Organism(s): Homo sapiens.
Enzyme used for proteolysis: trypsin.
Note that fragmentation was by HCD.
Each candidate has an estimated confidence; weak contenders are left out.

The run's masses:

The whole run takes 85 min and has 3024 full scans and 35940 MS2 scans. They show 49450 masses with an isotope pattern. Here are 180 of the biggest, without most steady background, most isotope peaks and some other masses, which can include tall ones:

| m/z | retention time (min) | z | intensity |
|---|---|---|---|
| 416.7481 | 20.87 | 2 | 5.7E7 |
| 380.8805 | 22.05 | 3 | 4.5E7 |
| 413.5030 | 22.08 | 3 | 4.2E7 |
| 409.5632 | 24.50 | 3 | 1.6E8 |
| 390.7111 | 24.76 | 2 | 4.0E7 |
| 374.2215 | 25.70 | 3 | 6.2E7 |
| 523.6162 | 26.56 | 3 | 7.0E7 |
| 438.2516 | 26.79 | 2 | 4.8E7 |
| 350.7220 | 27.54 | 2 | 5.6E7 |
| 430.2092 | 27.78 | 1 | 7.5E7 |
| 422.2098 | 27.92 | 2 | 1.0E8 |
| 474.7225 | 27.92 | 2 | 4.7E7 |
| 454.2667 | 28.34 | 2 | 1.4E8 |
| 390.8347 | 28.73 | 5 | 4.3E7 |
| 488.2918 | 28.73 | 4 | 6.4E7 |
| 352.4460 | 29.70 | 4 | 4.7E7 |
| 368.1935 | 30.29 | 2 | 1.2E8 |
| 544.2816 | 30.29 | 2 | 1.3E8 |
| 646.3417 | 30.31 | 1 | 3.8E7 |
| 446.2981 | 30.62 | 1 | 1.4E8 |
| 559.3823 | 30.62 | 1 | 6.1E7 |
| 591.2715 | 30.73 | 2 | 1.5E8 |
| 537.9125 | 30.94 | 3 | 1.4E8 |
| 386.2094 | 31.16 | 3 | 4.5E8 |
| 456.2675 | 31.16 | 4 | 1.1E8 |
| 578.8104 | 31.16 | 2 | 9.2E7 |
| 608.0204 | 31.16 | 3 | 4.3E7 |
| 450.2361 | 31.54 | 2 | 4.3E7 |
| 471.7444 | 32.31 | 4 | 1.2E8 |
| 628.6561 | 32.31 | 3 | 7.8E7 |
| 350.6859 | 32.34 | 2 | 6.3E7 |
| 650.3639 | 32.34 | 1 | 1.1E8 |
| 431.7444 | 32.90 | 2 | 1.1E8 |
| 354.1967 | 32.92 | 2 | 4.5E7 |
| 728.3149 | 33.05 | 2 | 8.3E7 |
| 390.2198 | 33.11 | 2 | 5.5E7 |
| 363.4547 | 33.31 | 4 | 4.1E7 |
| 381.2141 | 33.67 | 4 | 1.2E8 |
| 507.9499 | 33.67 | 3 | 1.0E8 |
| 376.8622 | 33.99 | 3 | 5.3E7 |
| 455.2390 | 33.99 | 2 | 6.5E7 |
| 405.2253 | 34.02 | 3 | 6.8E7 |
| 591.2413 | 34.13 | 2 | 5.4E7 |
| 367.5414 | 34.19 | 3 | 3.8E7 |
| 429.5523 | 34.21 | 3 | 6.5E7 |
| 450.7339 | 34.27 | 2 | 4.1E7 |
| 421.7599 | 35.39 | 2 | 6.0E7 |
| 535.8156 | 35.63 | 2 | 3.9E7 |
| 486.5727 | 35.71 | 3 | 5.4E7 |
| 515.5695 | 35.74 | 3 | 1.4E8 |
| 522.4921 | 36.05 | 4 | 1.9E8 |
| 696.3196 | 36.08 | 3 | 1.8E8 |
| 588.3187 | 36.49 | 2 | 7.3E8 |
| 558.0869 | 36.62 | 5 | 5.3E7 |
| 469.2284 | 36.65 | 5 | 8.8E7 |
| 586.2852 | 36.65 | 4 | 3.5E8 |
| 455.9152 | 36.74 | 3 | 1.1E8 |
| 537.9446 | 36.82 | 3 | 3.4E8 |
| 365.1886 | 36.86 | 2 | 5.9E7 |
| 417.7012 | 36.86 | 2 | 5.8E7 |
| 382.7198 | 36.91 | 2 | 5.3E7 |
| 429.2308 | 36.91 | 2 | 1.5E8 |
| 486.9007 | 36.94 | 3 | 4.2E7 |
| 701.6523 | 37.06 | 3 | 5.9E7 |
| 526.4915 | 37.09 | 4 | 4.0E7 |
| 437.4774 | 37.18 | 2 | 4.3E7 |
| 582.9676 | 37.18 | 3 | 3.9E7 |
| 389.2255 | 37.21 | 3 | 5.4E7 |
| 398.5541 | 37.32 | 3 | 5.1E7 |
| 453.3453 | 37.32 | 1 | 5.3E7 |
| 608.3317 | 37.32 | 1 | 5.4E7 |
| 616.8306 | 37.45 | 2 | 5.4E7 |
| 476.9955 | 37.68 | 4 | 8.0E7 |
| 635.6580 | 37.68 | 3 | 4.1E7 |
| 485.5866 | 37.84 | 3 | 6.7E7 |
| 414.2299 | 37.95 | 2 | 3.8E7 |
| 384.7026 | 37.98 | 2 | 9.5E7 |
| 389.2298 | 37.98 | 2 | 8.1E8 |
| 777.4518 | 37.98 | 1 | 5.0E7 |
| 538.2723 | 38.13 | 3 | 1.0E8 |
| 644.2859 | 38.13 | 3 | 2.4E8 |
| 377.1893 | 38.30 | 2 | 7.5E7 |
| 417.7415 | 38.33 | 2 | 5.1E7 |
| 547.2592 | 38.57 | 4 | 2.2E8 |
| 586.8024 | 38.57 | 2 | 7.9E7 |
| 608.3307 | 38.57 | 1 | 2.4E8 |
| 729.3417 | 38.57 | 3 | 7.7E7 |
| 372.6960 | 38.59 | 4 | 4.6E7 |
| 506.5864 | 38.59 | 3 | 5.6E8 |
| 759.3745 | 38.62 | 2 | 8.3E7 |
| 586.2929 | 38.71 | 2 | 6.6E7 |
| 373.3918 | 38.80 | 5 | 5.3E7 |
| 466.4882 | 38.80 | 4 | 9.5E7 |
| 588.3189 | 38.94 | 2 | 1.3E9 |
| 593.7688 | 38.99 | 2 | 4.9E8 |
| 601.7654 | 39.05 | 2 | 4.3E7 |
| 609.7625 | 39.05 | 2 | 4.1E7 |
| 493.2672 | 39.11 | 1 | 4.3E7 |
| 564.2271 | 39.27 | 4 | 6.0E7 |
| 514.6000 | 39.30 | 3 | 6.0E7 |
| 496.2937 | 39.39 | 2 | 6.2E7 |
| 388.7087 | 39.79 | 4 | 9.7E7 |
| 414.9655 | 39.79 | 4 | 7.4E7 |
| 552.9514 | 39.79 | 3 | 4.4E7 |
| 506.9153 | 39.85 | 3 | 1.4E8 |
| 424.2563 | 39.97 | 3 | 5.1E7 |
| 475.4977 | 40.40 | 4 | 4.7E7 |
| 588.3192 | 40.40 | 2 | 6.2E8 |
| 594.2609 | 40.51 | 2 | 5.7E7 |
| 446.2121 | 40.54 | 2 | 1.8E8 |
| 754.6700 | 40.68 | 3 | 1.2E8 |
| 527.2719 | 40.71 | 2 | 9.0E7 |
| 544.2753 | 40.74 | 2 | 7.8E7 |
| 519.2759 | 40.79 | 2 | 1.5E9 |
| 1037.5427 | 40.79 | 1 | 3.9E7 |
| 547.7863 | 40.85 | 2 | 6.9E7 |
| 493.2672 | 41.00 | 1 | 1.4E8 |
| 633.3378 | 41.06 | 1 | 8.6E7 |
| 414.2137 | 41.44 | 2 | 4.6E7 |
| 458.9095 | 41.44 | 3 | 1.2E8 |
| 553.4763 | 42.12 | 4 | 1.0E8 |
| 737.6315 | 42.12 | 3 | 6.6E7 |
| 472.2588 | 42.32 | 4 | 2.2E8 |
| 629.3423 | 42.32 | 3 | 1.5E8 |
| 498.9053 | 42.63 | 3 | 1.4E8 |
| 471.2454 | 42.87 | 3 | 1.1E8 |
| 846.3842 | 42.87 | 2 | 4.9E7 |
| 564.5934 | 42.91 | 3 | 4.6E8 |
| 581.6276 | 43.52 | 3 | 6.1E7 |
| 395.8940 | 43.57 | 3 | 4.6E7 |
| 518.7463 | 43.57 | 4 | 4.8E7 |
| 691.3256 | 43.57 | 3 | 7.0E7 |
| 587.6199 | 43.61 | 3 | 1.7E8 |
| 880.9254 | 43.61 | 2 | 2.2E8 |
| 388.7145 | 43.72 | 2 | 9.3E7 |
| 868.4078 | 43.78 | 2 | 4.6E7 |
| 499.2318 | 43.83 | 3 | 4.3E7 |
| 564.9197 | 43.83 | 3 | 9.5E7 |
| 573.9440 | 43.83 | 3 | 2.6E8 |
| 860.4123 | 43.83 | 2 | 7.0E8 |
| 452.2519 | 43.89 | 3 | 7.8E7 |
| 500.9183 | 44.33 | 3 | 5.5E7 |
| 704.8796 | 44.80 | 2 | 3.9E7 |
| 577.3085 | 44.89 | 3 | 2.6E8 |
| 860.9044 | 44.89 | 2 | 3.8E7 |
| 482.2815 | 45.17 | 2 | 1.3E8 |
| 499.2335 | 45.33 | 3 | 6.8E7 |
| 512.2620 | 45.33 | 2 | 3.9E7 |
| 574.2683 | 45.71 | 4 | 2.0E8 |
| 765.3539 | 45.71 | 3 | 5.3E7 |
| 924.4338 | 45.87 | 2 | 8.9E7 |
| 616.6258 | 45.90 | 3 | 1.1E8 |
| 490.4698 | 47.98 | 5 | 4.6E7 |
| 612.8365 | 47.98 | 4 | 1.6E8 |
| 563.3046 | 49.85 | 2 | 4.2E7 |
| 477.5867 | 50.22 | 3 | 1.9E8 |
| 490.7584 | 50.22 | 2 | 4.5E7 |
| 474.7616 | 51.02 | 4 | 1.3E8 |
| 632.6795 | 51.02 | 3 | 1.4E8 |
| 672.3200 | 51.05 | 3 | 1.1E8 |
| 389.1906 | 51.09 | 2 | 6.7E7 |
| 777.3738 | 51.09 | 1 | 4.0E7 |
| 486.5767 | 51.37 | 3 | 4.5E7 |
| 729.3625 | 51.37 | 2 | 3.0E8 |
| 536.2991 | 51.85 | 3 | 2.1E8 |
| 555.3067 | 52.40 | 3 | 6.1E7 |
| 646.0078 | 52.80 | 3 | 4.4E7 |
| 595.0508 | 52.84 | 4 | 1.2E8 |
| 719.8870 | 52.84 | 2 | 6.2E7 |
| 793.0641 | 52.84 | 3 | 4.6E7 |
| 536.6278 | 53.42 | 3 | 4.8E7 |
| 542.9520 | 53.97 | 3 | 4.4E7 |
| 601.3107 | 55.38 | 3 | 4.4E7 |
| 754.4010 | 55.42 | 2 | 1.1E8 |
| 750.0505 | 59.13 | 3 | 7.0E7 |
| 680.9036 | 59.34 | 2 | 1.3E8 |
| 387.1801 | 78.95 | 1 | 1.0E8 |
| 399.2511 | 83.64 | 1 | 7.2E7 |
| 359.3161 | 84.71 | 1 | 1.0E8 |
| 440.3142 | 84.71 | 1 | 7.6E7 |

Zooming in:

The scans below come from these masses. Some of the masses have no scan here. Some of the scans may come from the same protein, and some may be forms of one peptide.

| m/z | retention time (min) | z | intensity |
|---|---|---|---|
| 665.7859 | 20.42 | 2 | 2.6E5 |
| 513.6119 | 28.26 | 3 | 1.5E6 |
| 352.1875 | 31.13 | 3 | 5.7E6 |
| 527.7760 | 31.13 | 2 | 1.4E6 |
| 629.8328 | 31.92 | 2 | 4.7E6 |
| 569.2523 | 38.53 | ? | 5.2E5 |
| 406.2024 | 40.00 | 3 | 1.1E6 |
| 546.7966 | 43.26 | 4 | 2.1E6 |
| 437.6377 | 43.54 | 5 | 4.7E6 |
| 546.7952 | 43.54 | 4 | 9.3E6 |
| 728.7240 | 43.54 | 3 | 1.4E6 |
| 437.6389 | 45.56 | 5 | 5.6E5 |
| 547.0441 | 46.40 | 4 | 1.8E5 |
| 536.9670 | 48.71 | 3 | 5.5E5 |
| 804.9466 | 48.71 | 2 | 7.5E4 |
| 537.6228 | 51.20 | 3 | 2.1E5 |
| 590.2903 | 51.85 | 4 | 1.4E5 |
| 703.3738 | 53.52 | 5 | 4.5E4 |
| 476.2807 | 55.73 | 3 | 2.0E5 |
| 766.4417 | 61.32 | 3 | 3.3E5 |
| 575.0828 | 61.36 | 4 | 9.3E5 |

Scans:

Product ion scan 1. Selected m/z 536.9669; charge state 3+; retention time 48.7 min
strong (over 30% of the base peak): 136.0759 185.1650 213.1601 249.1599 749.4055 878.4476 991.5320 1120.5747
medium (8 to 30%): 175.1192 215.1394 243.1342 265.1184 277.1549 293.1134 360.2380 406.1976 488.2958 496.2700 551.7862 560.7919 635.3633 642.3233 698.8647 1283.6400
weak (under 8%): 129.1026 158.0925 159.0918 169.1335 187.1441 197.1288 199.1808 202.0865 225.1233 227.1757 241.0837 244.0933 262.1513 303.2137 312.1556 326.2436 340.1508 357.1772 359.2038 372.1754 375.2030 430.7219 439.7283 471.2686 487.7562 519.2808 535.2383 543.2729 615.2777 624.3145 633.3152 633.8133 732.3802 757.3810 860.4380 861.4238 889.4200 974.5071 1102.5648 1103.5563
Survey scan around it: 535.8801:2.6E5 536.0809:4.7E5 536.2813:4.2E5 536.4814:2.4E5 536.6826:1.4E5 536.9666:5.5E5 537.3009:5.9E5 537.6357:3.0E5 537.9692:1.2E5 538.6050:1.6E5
Annotated peaks: 175.1192 is y1 | 303.2137 is y2 | 360.2380 is y3 | 488.2958 is y4 | 635.3633 is y5 | 749.4055 is y6 | 375.2030 is y6^2+ | 878.4476 is y7 | 439.7283 is y7^2+ | 991.5320 is y8 | 496.2700 is y8^2+ | 1120.5747 is y9 | 560.7919 is y9^2+ | 1283.6400 is y10 | 642.3233 is y10^2+ | 698.8647 is y11^2+ | 213.1601 is b2 | 326.2436 is b3 | 158.0925 is y1-17 | 471.2686 is y4-17 | 732.3802 is y6-17 | 860.4380 is y7-18 | 861.4238 is y7-17 | 430.7219 is y7-18^2+ | 487.7562 is y8-17^2+ | 1102.5648 is y9-18 | 551.7862 is y9-18^2+ | 633.3152 is y10-18^2+ | 633.8133 is y10-17^2+ | 185.1650 is a2 | 199.1808 is internal IL-28 | 215.1394 is internal EL-28 | 225.1233 is internal EL-18 | 227.1757 is internal IL | 243.1342 is internal EL | 244.0933 is internal EN | 249.1599 is internal LY-28 | 265.1184 is internal YE-28 | 277.1549 is internal LY | 293.1134 is internal YE | 357.1772 is internal LEN | 372.1754 is internal ELE | 406.1976 is internal LYE | 519.2808 is internal ILYE | 535.2383 is internal YELE | 136.0759 is immonium Y
Likeliest peptide: VILYELENFQGKR (prob. 99%)
Protein: Beta-crystallin B3 (CRYBB3, P26998)

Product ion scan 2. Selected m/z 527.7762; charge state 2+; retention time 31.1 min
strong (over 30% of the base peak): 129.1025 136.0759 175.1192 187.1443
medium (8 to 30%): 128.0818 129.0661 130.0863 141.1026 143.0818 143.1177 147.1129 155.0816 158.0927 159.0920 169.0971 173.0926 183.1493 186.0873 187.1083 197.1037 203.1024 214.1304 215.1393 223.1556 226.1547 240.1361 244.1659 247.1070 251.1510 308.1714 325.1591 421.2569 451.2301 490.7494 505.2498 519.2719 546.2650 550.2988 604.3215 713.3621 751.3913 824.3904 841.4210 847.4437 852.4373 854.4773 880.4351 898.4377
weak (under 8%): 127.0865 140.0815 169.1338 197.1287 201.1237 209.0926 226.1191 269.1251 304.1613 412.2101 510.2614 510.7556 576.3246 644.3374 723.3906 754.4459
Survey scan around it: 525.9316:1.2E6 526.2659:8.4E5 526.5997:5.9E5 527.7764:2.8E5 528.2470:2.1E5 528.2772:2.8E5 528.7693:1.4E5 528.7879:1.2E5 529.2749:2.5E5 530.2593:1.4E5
Annotated peaks: 175.1192 is y1 | 304.1613 is y2 | 451.2301 is y3 | 550.2988 is y4 | 713.3621 is y5 | 841.4210 is y6 | 214.1304 is b2 | 505.2498 is b4 | 604.3215 is b5 | 751.3913 is b6 | 880.4351 is b7 | 158.0927 is y1-17 | 824.3904 is y6-17 | 412.2101 is y6-18^2+ | 490.7494 is y7-17^2+ | 197.1037 is b2-17 | 325.1591 is b3-17 | 576.3246 is a5 | 723.3906 is a6 | 852.4373 is a7 | 136.0759 is immonium Y
Likeliest peptide: GRQYVFER (prob. 99%)
Protein: Beta-crystallin B3 (CRYBB3, P26998)

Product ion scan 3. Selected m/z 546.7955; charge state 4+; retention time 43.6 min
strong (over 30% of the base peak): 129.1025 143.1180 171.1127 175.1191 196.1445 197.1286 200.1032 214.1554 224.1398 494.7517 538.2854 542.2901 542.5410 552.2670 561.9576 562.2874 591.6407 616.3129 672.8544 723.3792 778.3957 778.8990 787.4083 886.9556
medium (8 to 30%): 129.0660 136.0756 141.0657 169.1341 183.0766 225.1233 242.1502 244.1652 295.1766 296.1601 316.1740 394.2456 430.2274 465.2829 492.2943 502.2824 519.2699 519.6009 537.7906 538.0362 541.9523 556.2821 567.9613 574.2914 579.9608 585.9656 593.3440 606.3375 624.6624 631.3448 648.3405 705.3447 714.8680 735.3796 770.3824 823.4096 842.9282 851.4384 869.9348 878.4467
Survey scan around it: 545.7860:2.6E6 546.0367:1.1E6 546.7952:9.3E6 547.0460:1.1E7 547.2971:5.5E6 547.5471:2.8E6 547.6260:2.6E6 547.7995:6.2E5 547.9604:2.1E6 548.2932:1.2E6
Annotated peaks: 175.1191 is y1 | 631.3448 is y4 | 316.1740 is y4^2+ | 430.2274 is y6^2+ | 494.7517 is y7^2+ | 552.2670 is y8^2+ | 616.3129 is y9^2+ | 672.8544 is y10^2+ | 723.3792 is y11^2+ | 787.4083 is y12^2+ | 851.4384 is y13^2+ | 567.9613 is y13^3+ | 886.9556 is y14^2+ | 591.6407 is y14^3+ | 624.6624 is y15^3+ | 648.3405 is y16^3+ | 242.1502 is b2 | 714.8680 is y11-17^2+ | 778.3957 is y12-18^2+ | 778.8990 is y12-17^2+ | 842.9282 is y13-17^2+ | 878.4467 is y14-17^2+ | 224.1398 is b2-18 | 225.1233 is b2-17 | 295.1766 is b3-18 | 296.1601 is b3-17 | 394.2456 is b4-18 | 465.2829 is b5-18 | 593.3440 is b6-18 | 214.1554 is a2 | 542.2901 is precursor-18^4+ | 542.5410 is precursor-17^4+ | 143.1180 is internal AV-28 | 171.1127 is internal AV | 200.1032 is internal AQ | 136.0756 is immonium Y
Likeliest peptide: QLAVAQQTLKN[Deamidated]ELDRYHR (prob. 98%)
Protein: Filensin (BFSP1, Q12934)

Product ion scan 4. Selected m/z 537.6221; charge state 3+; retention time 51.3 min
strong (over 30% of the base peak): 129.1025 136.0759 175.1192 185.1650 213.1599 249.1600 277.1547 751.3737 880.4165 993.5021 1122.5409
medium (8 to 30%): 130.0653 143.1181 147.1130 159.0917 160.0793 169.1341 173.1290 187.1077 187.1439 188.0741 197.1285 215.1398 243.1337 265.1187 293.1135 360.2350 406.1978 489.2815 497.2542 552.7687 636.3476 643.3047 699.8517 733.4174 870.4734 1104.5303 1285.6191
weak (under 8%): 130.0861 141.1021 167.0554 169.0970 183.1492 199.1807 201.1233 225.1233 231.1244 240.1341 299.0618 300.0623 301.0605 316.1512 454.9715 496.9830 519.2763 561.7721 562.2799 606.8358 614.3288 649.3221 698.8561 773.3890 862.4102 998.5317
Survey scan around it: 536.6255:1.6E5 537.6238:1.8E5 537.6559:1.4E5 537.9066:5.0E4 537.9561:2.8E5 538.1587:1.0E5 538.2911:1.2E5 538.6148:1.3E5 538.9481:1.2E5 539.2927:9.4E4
Compared with scan 1, this peptide measures about 1.97 Da heavier. Shared peaks include scan 1's b2, y1 and y3. Moved by the same mass, divided by the ion's charge: scan 1's y6 to 751.3737, y7 to 880.4165, y8 to 993.5021, y8^2+ to 497.2542, y9 to 1122.5409.
Annotated peaks: 175.1192 is y1 | 360.2350 is y3 | 489.2815 is y4 | 636.3476 is y5 | 751.3737 is y6 | 880.4165 is y7 | 993.5021 is y8 | 497.2542 is y8^2+ | 1122.5409 is y9 | 561.7721 is y9^2+ | 1285.6191 is y10 | 643.3047 is y10^2+ | 699.8517 is y11^2+ | 213.1599 is b2 | 862.4102 is y7-18 | 1104.5303 is y9-18 | 552.7687 is y9-18^2+ | 185.1650 is a2 | 215.1398 is internal EL-28 | 225.1233 is internal EL-18 | 243.1337 is internal EL | 249.1600 is internal LY-28 | 265.1187 is internal YE-28 | 277.1547 is internal LY | 293.1135 is internal YE | 406.1978 is internal LYE | 136.0759 is immonium Y
Likeliest peptide: VILYELEN[Deamidated]FQ[Deamidated]GKR (prob. 99%)
Protein: Beta-crystallin B3 (CRYBB3, P26998)

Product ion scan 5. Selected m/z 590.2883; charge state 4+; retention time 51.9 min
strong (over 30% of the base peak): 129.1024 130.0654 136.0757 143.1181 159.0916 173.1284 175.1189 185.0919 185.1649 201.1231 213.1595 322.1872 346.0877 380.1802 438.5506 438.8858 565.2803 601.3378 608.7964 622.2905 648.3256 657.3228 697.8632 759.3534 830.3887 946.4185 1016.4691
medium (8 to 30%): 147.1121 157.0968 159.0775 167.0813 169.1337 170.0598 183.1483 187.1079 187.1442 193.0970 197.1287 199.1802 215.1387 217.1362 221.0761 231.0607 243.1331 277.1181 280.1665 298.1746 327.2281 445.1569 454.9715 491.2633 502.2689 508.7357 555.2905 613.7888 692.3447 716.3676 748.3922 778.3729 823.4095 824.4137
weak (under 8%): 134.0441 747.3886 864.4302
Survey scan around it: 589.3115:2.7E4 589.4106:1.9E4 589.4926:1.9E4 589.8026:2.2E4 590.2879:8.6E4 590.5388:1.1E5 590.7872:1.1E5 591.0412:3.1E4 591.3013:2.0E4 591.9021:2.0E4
Annotated peaks: 175.1189 is y1 | 622.2905 is y5 | 759.3534 is y6 | 380.1802 is y6^2+ | 830.3887 is y7 | 1016.4691 is y8 | 508.7357 is y8^2+ | 608.7964 is y10^2+ | 657.3228 is y11^2+ | 438.5506 is y11^3+ | 502.2689 is b4 | 601.3378 is b5 | 716.3676 is b6 | 946.4185 is b8 | 157.0968 is internal PS-28 | 167.0813 is internal PS-18 | 169.1337 is internal VP-28 | 173.1284 is internal SL-28 | 185.0919 is internal PS | 185.1649 is internal IV-28 | 197.1287 is internal VP | 201.1231 is internal SL | 213.1595 is internal IV | 215.1387 is internal EI-28 | 231.0607 is internal DD | 243.1331 is internal EI | 280.1665 is internal PSL-18 | 298.1746 is internal PSL | 346.0877 is internal DDD | 445.1569 is internal VDDD | 555.2905 is internal PSLWA | 159.0916 is immonium W | 438.8858 is y11^3+ isotope
Likeliest peptide: KMEIVDDDVPSLWAHGFQDR (prob. 99%)
Protein: Beta-crystallin B3 (CRYBB3, P26998)

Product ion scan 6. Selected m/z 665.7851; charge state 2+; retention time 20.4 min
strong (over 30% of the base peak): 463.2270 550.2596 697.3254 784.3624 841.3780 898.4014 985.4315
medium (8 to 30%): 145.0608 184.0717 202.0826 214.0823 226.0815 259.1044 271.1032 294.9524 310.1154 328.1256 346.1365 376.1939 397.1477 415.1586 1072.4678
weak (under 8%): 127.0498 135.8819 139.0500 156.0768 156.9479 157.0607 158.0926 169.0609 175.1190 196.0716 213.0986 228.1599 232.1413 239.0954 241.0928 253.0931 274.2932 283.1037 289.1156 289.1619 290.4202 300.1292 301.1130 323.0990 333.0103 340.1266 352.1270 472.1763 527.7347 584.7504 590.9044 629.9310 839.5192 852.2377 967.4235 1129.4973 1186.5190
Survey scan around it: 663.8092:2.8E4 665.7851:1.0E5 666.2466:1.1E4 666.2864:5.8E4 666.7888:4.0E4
Annotated peaks: 985.4315 is y10 | 1129.4973 is y12 | 1186.5190 is y13 | 145.0608 is b2 | 202.0826 is b3 | 289.1156 is b4 | 346.1365 is b5 | 967.4235 is y10-18 | 584.7504 is y13-18^2+ | 127.0498 is b2-18 | 184.0717 is b3-18 | 271.1032 is b4-18 | 328.1256 is b5-18
Likeliest peptide: GSGSGQSPSSGQHGT (prob. 35%); else GSGSGSQPSSGQHGT (prob. 10%)
The order of two neighbouring residues is in doubt.
Protein: Hornerin (HRNR, Q86YZ3), a common contaminant, if the peptide is right

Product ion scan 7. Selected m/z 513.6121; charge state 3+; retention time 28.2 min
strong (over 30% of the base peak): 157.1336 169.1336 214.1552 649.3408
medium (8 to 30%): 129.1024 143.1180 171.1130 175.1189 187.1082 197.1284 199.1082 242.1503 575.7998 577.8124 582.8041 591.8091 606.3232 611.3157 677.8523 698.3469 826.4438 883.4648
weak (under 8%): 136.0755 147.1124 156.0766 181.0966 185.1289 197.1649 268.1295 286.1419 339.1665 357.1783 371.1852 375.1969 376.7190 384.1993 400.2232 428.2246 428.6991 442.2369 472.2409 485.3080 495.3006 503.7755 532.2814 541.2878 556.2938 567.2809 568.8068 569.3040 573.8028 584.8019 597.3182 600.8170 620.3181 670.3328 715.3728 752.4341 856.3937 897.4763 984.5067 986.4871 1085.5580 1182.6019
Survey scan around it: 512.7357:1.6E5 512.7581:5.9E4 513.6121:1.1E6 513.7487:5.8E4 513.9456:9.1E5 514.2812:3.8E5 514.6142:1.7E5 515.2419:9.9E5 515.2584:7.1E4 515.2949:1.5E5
Annotated peaks: 175.1189 is y1 | 670.3328 is y6 | 826.4438 is y7 | 883.4648 is y8 | 442.2369 is y8^2+ | 584.8019 is y11^2+ | 371.1852 is b3 | 503.7755 is b9^2+ | 532.2814 is b10^2+ | 575.7998 is y11-18^2+
Likeliest peptide: ELQITAGRHGDSVR (prob. 30%)
Protein: Keratin, type II cytoskeletal 1 (KRT1, P04264) (or a close relative), a common contaminant, if the peptide is right

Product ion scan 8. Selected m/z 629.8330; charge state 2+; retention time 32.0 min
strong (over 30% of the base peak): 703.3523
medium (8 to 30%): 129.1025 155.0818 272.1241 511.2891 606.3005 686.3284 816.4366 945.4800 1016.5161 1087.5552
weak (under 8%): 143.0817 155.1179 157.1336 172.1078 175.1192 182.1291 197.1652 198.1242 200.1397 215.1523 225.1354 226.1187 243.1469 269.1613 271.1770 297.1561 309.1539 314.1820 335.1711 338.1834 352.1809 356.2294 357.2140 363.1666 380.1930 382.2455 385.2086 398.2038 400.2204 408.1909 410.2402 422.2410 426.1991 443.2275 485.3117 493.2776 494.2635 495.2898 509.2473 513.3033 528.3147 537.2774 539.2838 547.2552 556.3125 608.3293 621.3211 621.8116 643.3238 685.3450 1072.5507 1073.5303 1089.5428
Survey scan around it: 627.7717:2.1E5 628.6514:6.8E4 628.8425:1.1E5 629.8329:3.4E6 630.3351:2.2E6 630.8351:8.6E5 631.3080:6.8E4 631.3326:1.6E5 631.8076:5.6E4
Annotated peaks: none made
Likeliest peptide: unassigned

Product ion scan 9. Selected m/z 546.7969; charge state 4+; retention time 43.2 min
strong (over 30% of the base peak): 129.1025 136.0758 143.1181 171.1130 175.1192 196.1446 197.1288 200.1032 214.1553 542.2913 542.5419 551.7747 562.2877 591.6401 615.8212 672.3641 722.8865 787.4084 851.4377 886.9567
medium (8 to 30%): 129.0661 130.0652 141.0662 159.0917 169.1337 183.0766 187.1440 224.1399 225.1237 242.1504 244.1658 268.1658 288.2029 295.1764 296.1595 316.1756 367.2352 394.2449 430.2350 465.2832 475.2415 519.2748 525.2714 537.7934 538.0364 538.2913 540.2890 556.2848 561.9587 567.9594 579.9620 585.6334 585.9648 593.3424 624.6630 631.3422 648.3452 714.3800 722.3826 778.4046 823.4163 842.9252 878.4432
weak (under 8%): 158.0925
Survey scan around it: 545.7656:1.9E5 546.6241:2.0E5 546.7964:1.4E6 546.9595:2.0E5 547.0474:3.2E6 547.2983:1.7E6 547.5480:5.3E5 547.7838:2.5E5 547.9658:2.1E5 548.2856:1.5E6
The same precursor as scan 3 and at about the same time. A modification may sit on another residue here, which would move the fragments between the two sites. The peaks in common include scan 3's y6^2+, y12^2+, y13^2+, y13^3+, y14^2+, y14^3+, y15^3+ and y16^3+.
Annotated peaks: 175.1192 is y1 | 475.2415 is y3 | 631.3422 is y4 | 316.1756 is y4^2+ | 430.2350 is y6^2+ | 551.7747 is y8^2+ | 615.8212 is y9^2+ | 672.3641 is y10^2+ | 722.8865 is y11^2+ | 787.4084 is y12^2+ | 525.2714 is y12^3+ | 851.4377 is y13^2+ | 567.9594 is y13^3+ | 886.9567 is y14^2+ | 591.6401 is y14^3+ | 624.6630 is y15^3+ | 648.3452 is y16^3+ | 242.1504 is b2 | 158.0925 is y1-17 | 714.3800 is y11-17^2+ | 778.4046 is y12-18^2+ | 842.9252 is y13-17^2+ | 878.4432 is y14-17^2+ | 224.1399 is b2-18 | 225.1237 is b2-17 | 295.1764 is b3-18 | 296.1595 is b3-17 | 394.2449 is b4-18 | 465.2832 is b5-18 | 593.3424 is b6-18 | 722.3826 is b7-18 | 214.1553 is a2 | 542.2913 is precursor-18^4+ | 542.5419 is precursor-17^4+ | 143.1181 is internal AV-28 | 171.1130 is internal AV | 200.1032 is internal AQ | 136.0758 is immonium Y
Likeliest peptide: QLAVAQQ[Deamidated]TLKNELDRYHR (prob. 98%)
Protein: Filensin (BFSP1, Q12934)

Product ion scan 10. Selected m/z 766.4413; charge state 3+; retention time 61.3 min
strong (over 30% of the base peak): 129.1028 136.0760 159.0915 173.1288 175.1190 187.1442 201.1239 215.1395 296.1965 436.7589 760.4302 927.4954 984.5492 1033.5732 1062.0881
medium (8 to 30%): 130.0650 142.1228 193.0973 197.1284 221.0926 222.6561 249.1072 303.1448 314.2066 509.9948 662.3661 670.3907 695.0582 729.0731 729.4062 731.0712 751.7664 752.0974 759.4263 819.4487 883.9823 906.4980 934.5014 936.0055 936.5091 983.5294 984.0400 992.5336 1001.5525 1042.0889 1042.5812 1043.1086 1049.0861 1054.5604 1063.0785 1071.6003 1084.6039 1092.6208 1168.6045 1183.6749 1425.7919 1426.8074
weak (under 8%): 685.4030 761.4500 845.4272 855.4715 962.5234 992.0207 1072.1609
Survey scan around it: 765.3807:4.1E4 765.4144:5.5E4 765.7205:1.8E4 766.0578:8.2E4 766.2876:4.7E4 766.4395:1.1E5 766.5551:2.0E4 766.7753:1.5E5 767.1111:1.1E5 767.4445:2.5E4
Annotated peaks: 175.1190 is y1 | 222.6561 is y3^2+ | 759.4263 is y5 | 436.7589 is y6^2+ | 1001.5525 is y7 | 685.4030 is y11^2+ | 936.0055 is y15^2+ | 1042.0889 is y17^2+ | 695.0582 is y17^3+ | 1092.6208 is y18^2+ | 215.1395 is b2 | 314.2066 is b3 | 1183.6749 is b11 | 1425.7919 is b13 | 927.4954 is b16^2+ | 984.0400 is b17^2+ | 1062.0881 is b18^2+ | 855.4715 is y6-17 | 983.5294 is y7-18 | 819.4487 is y13-17^2+ | 883.9823 is y14-17^2+ | 1033.5732 is y17-17^2+ | 197.1284 is b2-18 | 296.1965 is b3-18 | 187.1442 is a2 | 760.4302 is precursor-18^3+ | 173.1288 is internal TV-28 | 201.1239 is internal TV | 159.0915 is immonium W | 936.5091 is y15^2+ isotope | 984.5492 is b17^2+ isotope | 1426.8074 is b13 isotope
Likeliest peptide: LTVLSEERAALLELWELRR (prob. 99%)
Protein: Spectrin alpha chain, non-erythrocytic 1 (SPTAN1, Q13813)

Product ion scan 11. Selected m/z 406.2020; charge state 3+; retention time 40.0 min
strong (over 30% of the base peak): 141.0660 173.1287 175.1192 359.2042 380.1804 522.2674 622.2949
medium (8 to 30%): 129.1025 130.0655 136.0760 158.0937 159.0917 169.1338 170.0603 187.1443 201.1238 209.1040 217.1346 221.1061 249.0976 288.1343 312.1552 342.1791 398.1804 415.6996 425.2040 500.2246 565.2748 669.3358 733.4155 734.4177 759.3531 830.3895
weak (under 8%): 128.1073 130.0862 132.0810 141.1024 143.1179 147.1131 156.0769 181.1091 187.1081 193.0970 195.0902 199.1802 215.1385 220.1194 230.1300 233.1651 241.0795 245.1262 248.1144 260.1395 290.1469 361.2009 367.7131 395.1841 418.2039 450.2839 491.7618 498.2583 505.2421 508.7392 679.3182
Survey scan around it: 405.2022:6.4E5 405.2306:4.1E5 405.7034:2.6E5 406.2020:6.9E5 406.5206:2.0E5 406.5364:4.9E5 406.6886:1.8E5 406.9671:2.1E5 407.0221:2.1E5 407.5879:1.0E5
Against scan 5, the neutral mass is about 1141.54 Da lighter. The peaks in common include that scan's y1, y5, y6, y6^2+, y7 and y8^2+.
Annotated peaks: 175.1192 is y1 | 290.1469 is y2 | 418.2039 is y3 | 565.2748 is y4 | 622.2949 is y5 | 759.3531 is y6 | 380.1804 is y6^2+ | 830.3895 is y7 | 415.6996 is y7^2+ | 508.7392 is y8^2+ | 201.1238 is b2 | 158.0937 is y1-17 | 500.2246 is y8-17^2+ | 173.1287 is a2 | 359.2042 is a3 | 181.1091 is internal AH-28 | 209.1040 is internal AH | 395.1841 is internal WAH | 159.0917 is immonium W
Likeliest peptide: SLWAHGFQDR (prob. 99%)
Protein: Beta-crystallin B3 (CRYBB3, P26998)

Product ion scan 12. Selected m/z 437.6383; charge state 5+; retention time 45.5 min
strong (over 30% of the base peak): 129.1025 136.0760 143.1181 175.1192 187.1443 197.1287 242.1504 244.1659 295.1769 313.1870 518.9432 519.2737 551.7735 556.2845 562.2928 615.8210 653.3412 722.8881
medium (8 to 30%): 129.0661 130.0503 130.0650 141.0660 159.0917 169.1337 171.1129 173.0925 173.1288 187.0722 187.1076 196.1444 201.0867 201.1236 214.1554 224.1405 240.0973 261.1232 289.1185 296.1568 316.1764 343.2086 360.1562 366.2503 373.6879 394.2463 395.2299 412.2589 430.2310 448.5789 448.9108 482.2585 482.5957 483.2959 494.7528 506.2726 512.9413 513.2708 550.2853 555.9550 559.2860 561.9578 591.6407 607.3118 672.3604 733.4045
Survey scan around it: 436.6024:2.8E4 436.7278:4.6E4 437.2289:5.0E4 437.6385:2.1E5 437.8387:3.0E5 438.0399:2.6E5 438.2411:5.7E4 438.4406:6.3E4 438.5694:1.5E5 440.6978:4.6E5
Annotated peaks: 175.1192 is y1 | 316.1764 is y4^2+ | 373.6879 is y5^2+ | 430.2310 is y6^2+ | 494.7528 is y7^2+ | 551.7735 is y8^2+ | 615.8210 is y9^2+ | 672.3604 is y10^2+ | 448.5789 is y10^3+ | 722.8881 is y11^2+ | 482.2585 is y11^3+ | 591.6407 is y14^3+ | 242.1504 is b2 | 313.1870 is b3 | 412.2589 is b4 | 483.2959 is b5 | 607.3118 is y9-17^2+ | 224.1405 is b2-18 | 295.1769 is b3-18 | 394.2463 is b4-18 | 395.2299 is b4-17 | 214.1554 is a2 | 143.1181 is internal AV-28 | 171.1129 is internal AV | 136.0760 is immonium Y | 448.9108 is y10^3+ isotope | 482.5957 is y11^3+ isotope
Likeliest peptide: QLAVAQQ[Deamidated]TLKNELDRYHR (prob. 40%); else QLAVAQ[Deamidated]QTLKNELDRYHR (prob. 35%); else QLAVAQQTLKNELDRYHR as its M+1 isotope (prob. 25%)
Protein: Filensin (BFSP1, Q12934)

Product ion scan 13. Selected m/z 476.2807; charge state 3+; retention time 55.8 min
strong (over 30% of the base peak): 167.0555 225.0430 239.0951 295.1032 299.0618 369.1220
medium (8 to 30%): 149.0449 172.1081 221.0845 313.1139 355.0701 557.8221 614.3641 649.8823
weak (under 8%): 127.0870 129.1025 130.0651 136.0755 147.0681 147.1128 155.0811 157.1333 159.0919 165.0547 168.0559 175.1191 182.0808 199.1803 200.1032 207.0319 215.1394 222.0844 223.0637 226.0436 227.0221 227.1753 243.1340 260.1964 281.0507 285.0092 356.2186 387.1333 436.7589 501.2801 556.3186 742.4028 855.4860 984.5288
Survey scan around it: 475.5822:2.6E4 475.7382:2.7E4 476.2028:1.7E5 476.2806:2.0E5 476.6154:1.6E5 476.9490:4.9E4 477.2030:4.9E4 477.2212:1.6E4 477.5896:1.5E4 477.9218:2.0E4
Annotated peaks: 175.1191 is y1 | 436.7589 is y6^2+ | 501.2801 is y7^2+ | 557.8221 is y8^2+ | 614.3641 is y9^2+ | 649.8823 is y10^2+ | 200.1032 is b2 | 556.3186 is y4-17 | 742.4028 is y5-17 | 855.4860 is y6-17 | 984.5288 is y7-17 | 172.1081 is a2 | 159.0919 is immonium W
Likeliest peptide: [Carbamidomethyl]-AALLELWELRR (prob. 40%)
Protein: Spectrin alpha chain, non-erythrocytic 1 (SPTAN1, Q13813), if the peptide is right

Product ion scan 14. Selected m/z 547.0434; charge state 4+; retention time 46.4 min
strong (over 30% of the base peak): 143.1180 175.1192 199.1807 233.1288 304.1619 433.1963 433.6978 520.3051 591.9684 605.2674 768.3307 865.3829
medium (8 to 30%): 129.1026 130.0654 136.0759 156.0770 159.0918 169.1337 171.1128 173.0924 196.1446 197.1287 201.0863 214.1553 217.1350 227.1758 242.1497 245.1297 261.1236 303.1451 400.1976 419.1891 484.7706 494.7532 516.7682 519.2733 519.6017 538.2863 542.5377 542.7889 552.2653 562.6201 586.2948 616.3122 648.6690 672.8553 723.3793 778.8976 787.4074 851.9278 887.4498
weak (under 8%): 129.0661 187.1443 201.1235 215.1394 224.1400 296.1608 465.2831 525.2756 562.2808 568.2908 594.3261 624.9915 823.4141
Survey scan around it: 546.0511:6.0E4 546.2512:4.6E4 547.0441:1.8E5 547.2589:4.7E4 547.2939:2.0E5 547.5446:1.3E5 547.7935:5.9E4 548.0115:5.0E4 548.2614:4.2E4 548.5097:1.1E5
Relative to scan 9, the neutral mass is about 0.99 Da heavier. Shared peaks include that scan's b2, y1, y12^2+ and y12^3+. Shifted by that mass, divided by the ion's charge: scan 9's y8^2+ to 552.2653, y9^2+ to 616.3122, y10^2+ to 672.8553, y11^2+ to 723.3793, y13^2+ to 851.9278.
Annotated peaks: 175.1192 is y1 | 494.7532 is y7^2+ | 552.2653 is y8^2+ | 616.3122 is y9^2+ | 672.8553 is y10^2+ | 723.3793 is y11^2+ | 787.4074 is y12^2+ | 525.2756 is y12^3+ | 851.9278 is y13^2+ | 568.2908 is y13^3+ | 887.4498 is y14^2+ | 591.9684 is y14^3+ | 624.9915 is y15^3+ | 648.6690 is y16^3+ | 242.1497 is b2 | 778.8976 is y12-17^2+ | 224.1400 is b2-18 | 296.1608 is b3-17 | 465.2831 is b5-18 | 594.3261 is b6-18 | 214.1553 is a2 | 542.5377 is precursor-18^4+ | 542.7889 is precursor-17^4+ | 136.0759 is immonium Y
Likeliest peptide: QLAVAQ[Deamidated]QTLKN[Deamidated]ELDRYHR (prob. 90%)
Protein: Filensin (BFSP1, Q12934)

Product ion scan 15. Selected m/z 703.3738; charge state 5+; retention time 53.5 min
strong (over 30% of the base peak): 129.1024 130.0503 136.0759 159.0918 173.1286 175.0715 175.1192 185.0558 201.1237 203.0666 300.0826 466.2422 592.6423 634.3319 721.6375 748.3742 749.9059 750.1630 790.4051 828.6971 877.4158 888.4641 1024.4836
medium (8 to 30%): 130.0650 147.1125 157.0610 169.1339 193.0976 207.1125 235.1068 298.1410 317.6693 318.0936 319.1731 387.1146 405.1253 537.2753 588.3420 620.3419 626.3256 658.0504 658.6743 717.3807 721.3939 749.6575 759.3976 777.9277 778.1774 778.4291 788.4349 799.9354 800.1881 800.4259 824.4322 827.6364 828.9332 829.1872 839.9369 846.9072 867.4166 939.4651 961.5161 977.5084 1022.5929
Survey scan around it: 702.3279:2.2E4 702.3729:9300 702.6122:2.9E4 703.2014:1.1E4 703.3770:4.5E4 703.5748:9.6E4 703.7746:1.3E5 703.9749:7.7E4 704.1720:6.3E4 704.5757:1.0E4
Annotated peaks: 175.1192 is y1 | 319.1731 is y3 | 466.2422 is y4 | 537.2753 is y5 | 634.3319 is y6 | 317.6693 is y6^2+ | 748.3742 is y7 | 877.4158 is y8 | 1024.4836 is y9 | 658.6743 is y17^3+ | 961.5161 is y25^3+ | 203.0666 is b2 | 318.0936 is b3 | 405.1253 is b4 | 185.0558 is b2-18 | 300.0826 is b3-18 | 387.1146 is b4-18 | 175.0715 is a2
Likeliest peptide: DSDSLLSLRPLNIDSPHHKLHLFENPAFSGR (prob. 90%)
Protein: Beta-crystallin B3 (CRYBB3, P26998)

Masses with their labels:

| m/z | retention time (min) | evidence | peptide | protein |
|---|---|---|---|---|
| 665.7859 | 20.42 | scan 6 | GSGSGQSPSSGQHGT (only a guess) | HRNR, a contaminant, if the peptide is right |
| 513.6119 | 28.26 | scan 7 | ELQITAGRHGDSVR (only a guess) | KRT1 (or a close relative), a contaminant, if the peptide is right |
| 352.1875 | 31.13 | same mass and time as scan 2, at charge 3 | GRQYVFER | CRYBB3 |
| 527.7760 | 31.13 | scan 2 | GRQYVFER | CRYBB3 |
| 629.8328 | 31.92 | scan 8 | unlabelled | - |
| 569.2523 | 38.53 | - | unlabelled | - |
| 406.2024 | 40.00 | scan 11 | SLWAHGFQDR | CRYBB3 |
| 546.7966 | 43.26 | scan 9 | QLAVAQQ[Deamidated]TLKNELDRYHR | BFSP1 |
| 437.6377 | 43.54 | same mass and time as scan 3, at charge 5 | QLAVAQQTLKN[Deamidated]ELDRYHR | BFSP1 |
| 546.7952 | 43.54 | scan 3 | QLAVAQQTLKN[Deamidated]ELDRYHR | BFSP1 |
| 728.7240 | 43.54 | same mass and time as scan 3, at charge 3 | QLAVAQQTLKN[Deamidated]ELDRYHR | BFSP1 |
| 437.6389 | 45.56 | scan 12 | QLAVAQQ[Deamidated]TLKNELDRYHR (modification uncertain) | BFSP1 |
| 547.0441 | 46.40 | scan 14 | QLAVAQ[Deamidated]QTLKN[Deamidated]ELDRYHR | BFSP1 |
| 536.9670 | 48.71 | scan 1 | VILYELENFQGKR | CRYBB3 |
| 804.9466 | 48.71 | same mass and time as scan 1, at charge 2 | VILYELENFQGKR | CRYBB3 |
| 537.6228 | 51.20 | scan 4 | VILYELEN[Deamidated]FQ[Deamidated]GKR | CRYBB3 |
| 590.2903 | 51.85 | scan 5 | KMEIVDDDVPSLWAHGFQDR | CRYBB3 |
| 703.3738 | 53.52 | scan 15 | DSDSLLSLRPLNIDSPHHKLHLFENPAFSGR | CRYBB3 |
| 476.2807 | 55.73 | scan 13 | [Carbamidomethyl]-AALLELWELRR (only a guess) | SPTAN1, if the peptide is right |
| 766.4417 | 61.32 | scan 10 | LTVLSEERAALLELWELRR | SPTAN1 |
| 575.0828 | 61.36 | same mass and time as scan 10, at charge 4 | LTVLSEERAALLELWELRR | SPTAN1 |

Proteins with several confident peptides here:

- Scans 1, 2, 4, 5, 11 and 15: 5 peptides of Beta-crystallin B3 (CRYBB3, P26998). These scans cover residues 26-38, 97-147 and 168-175 of its 211 residues.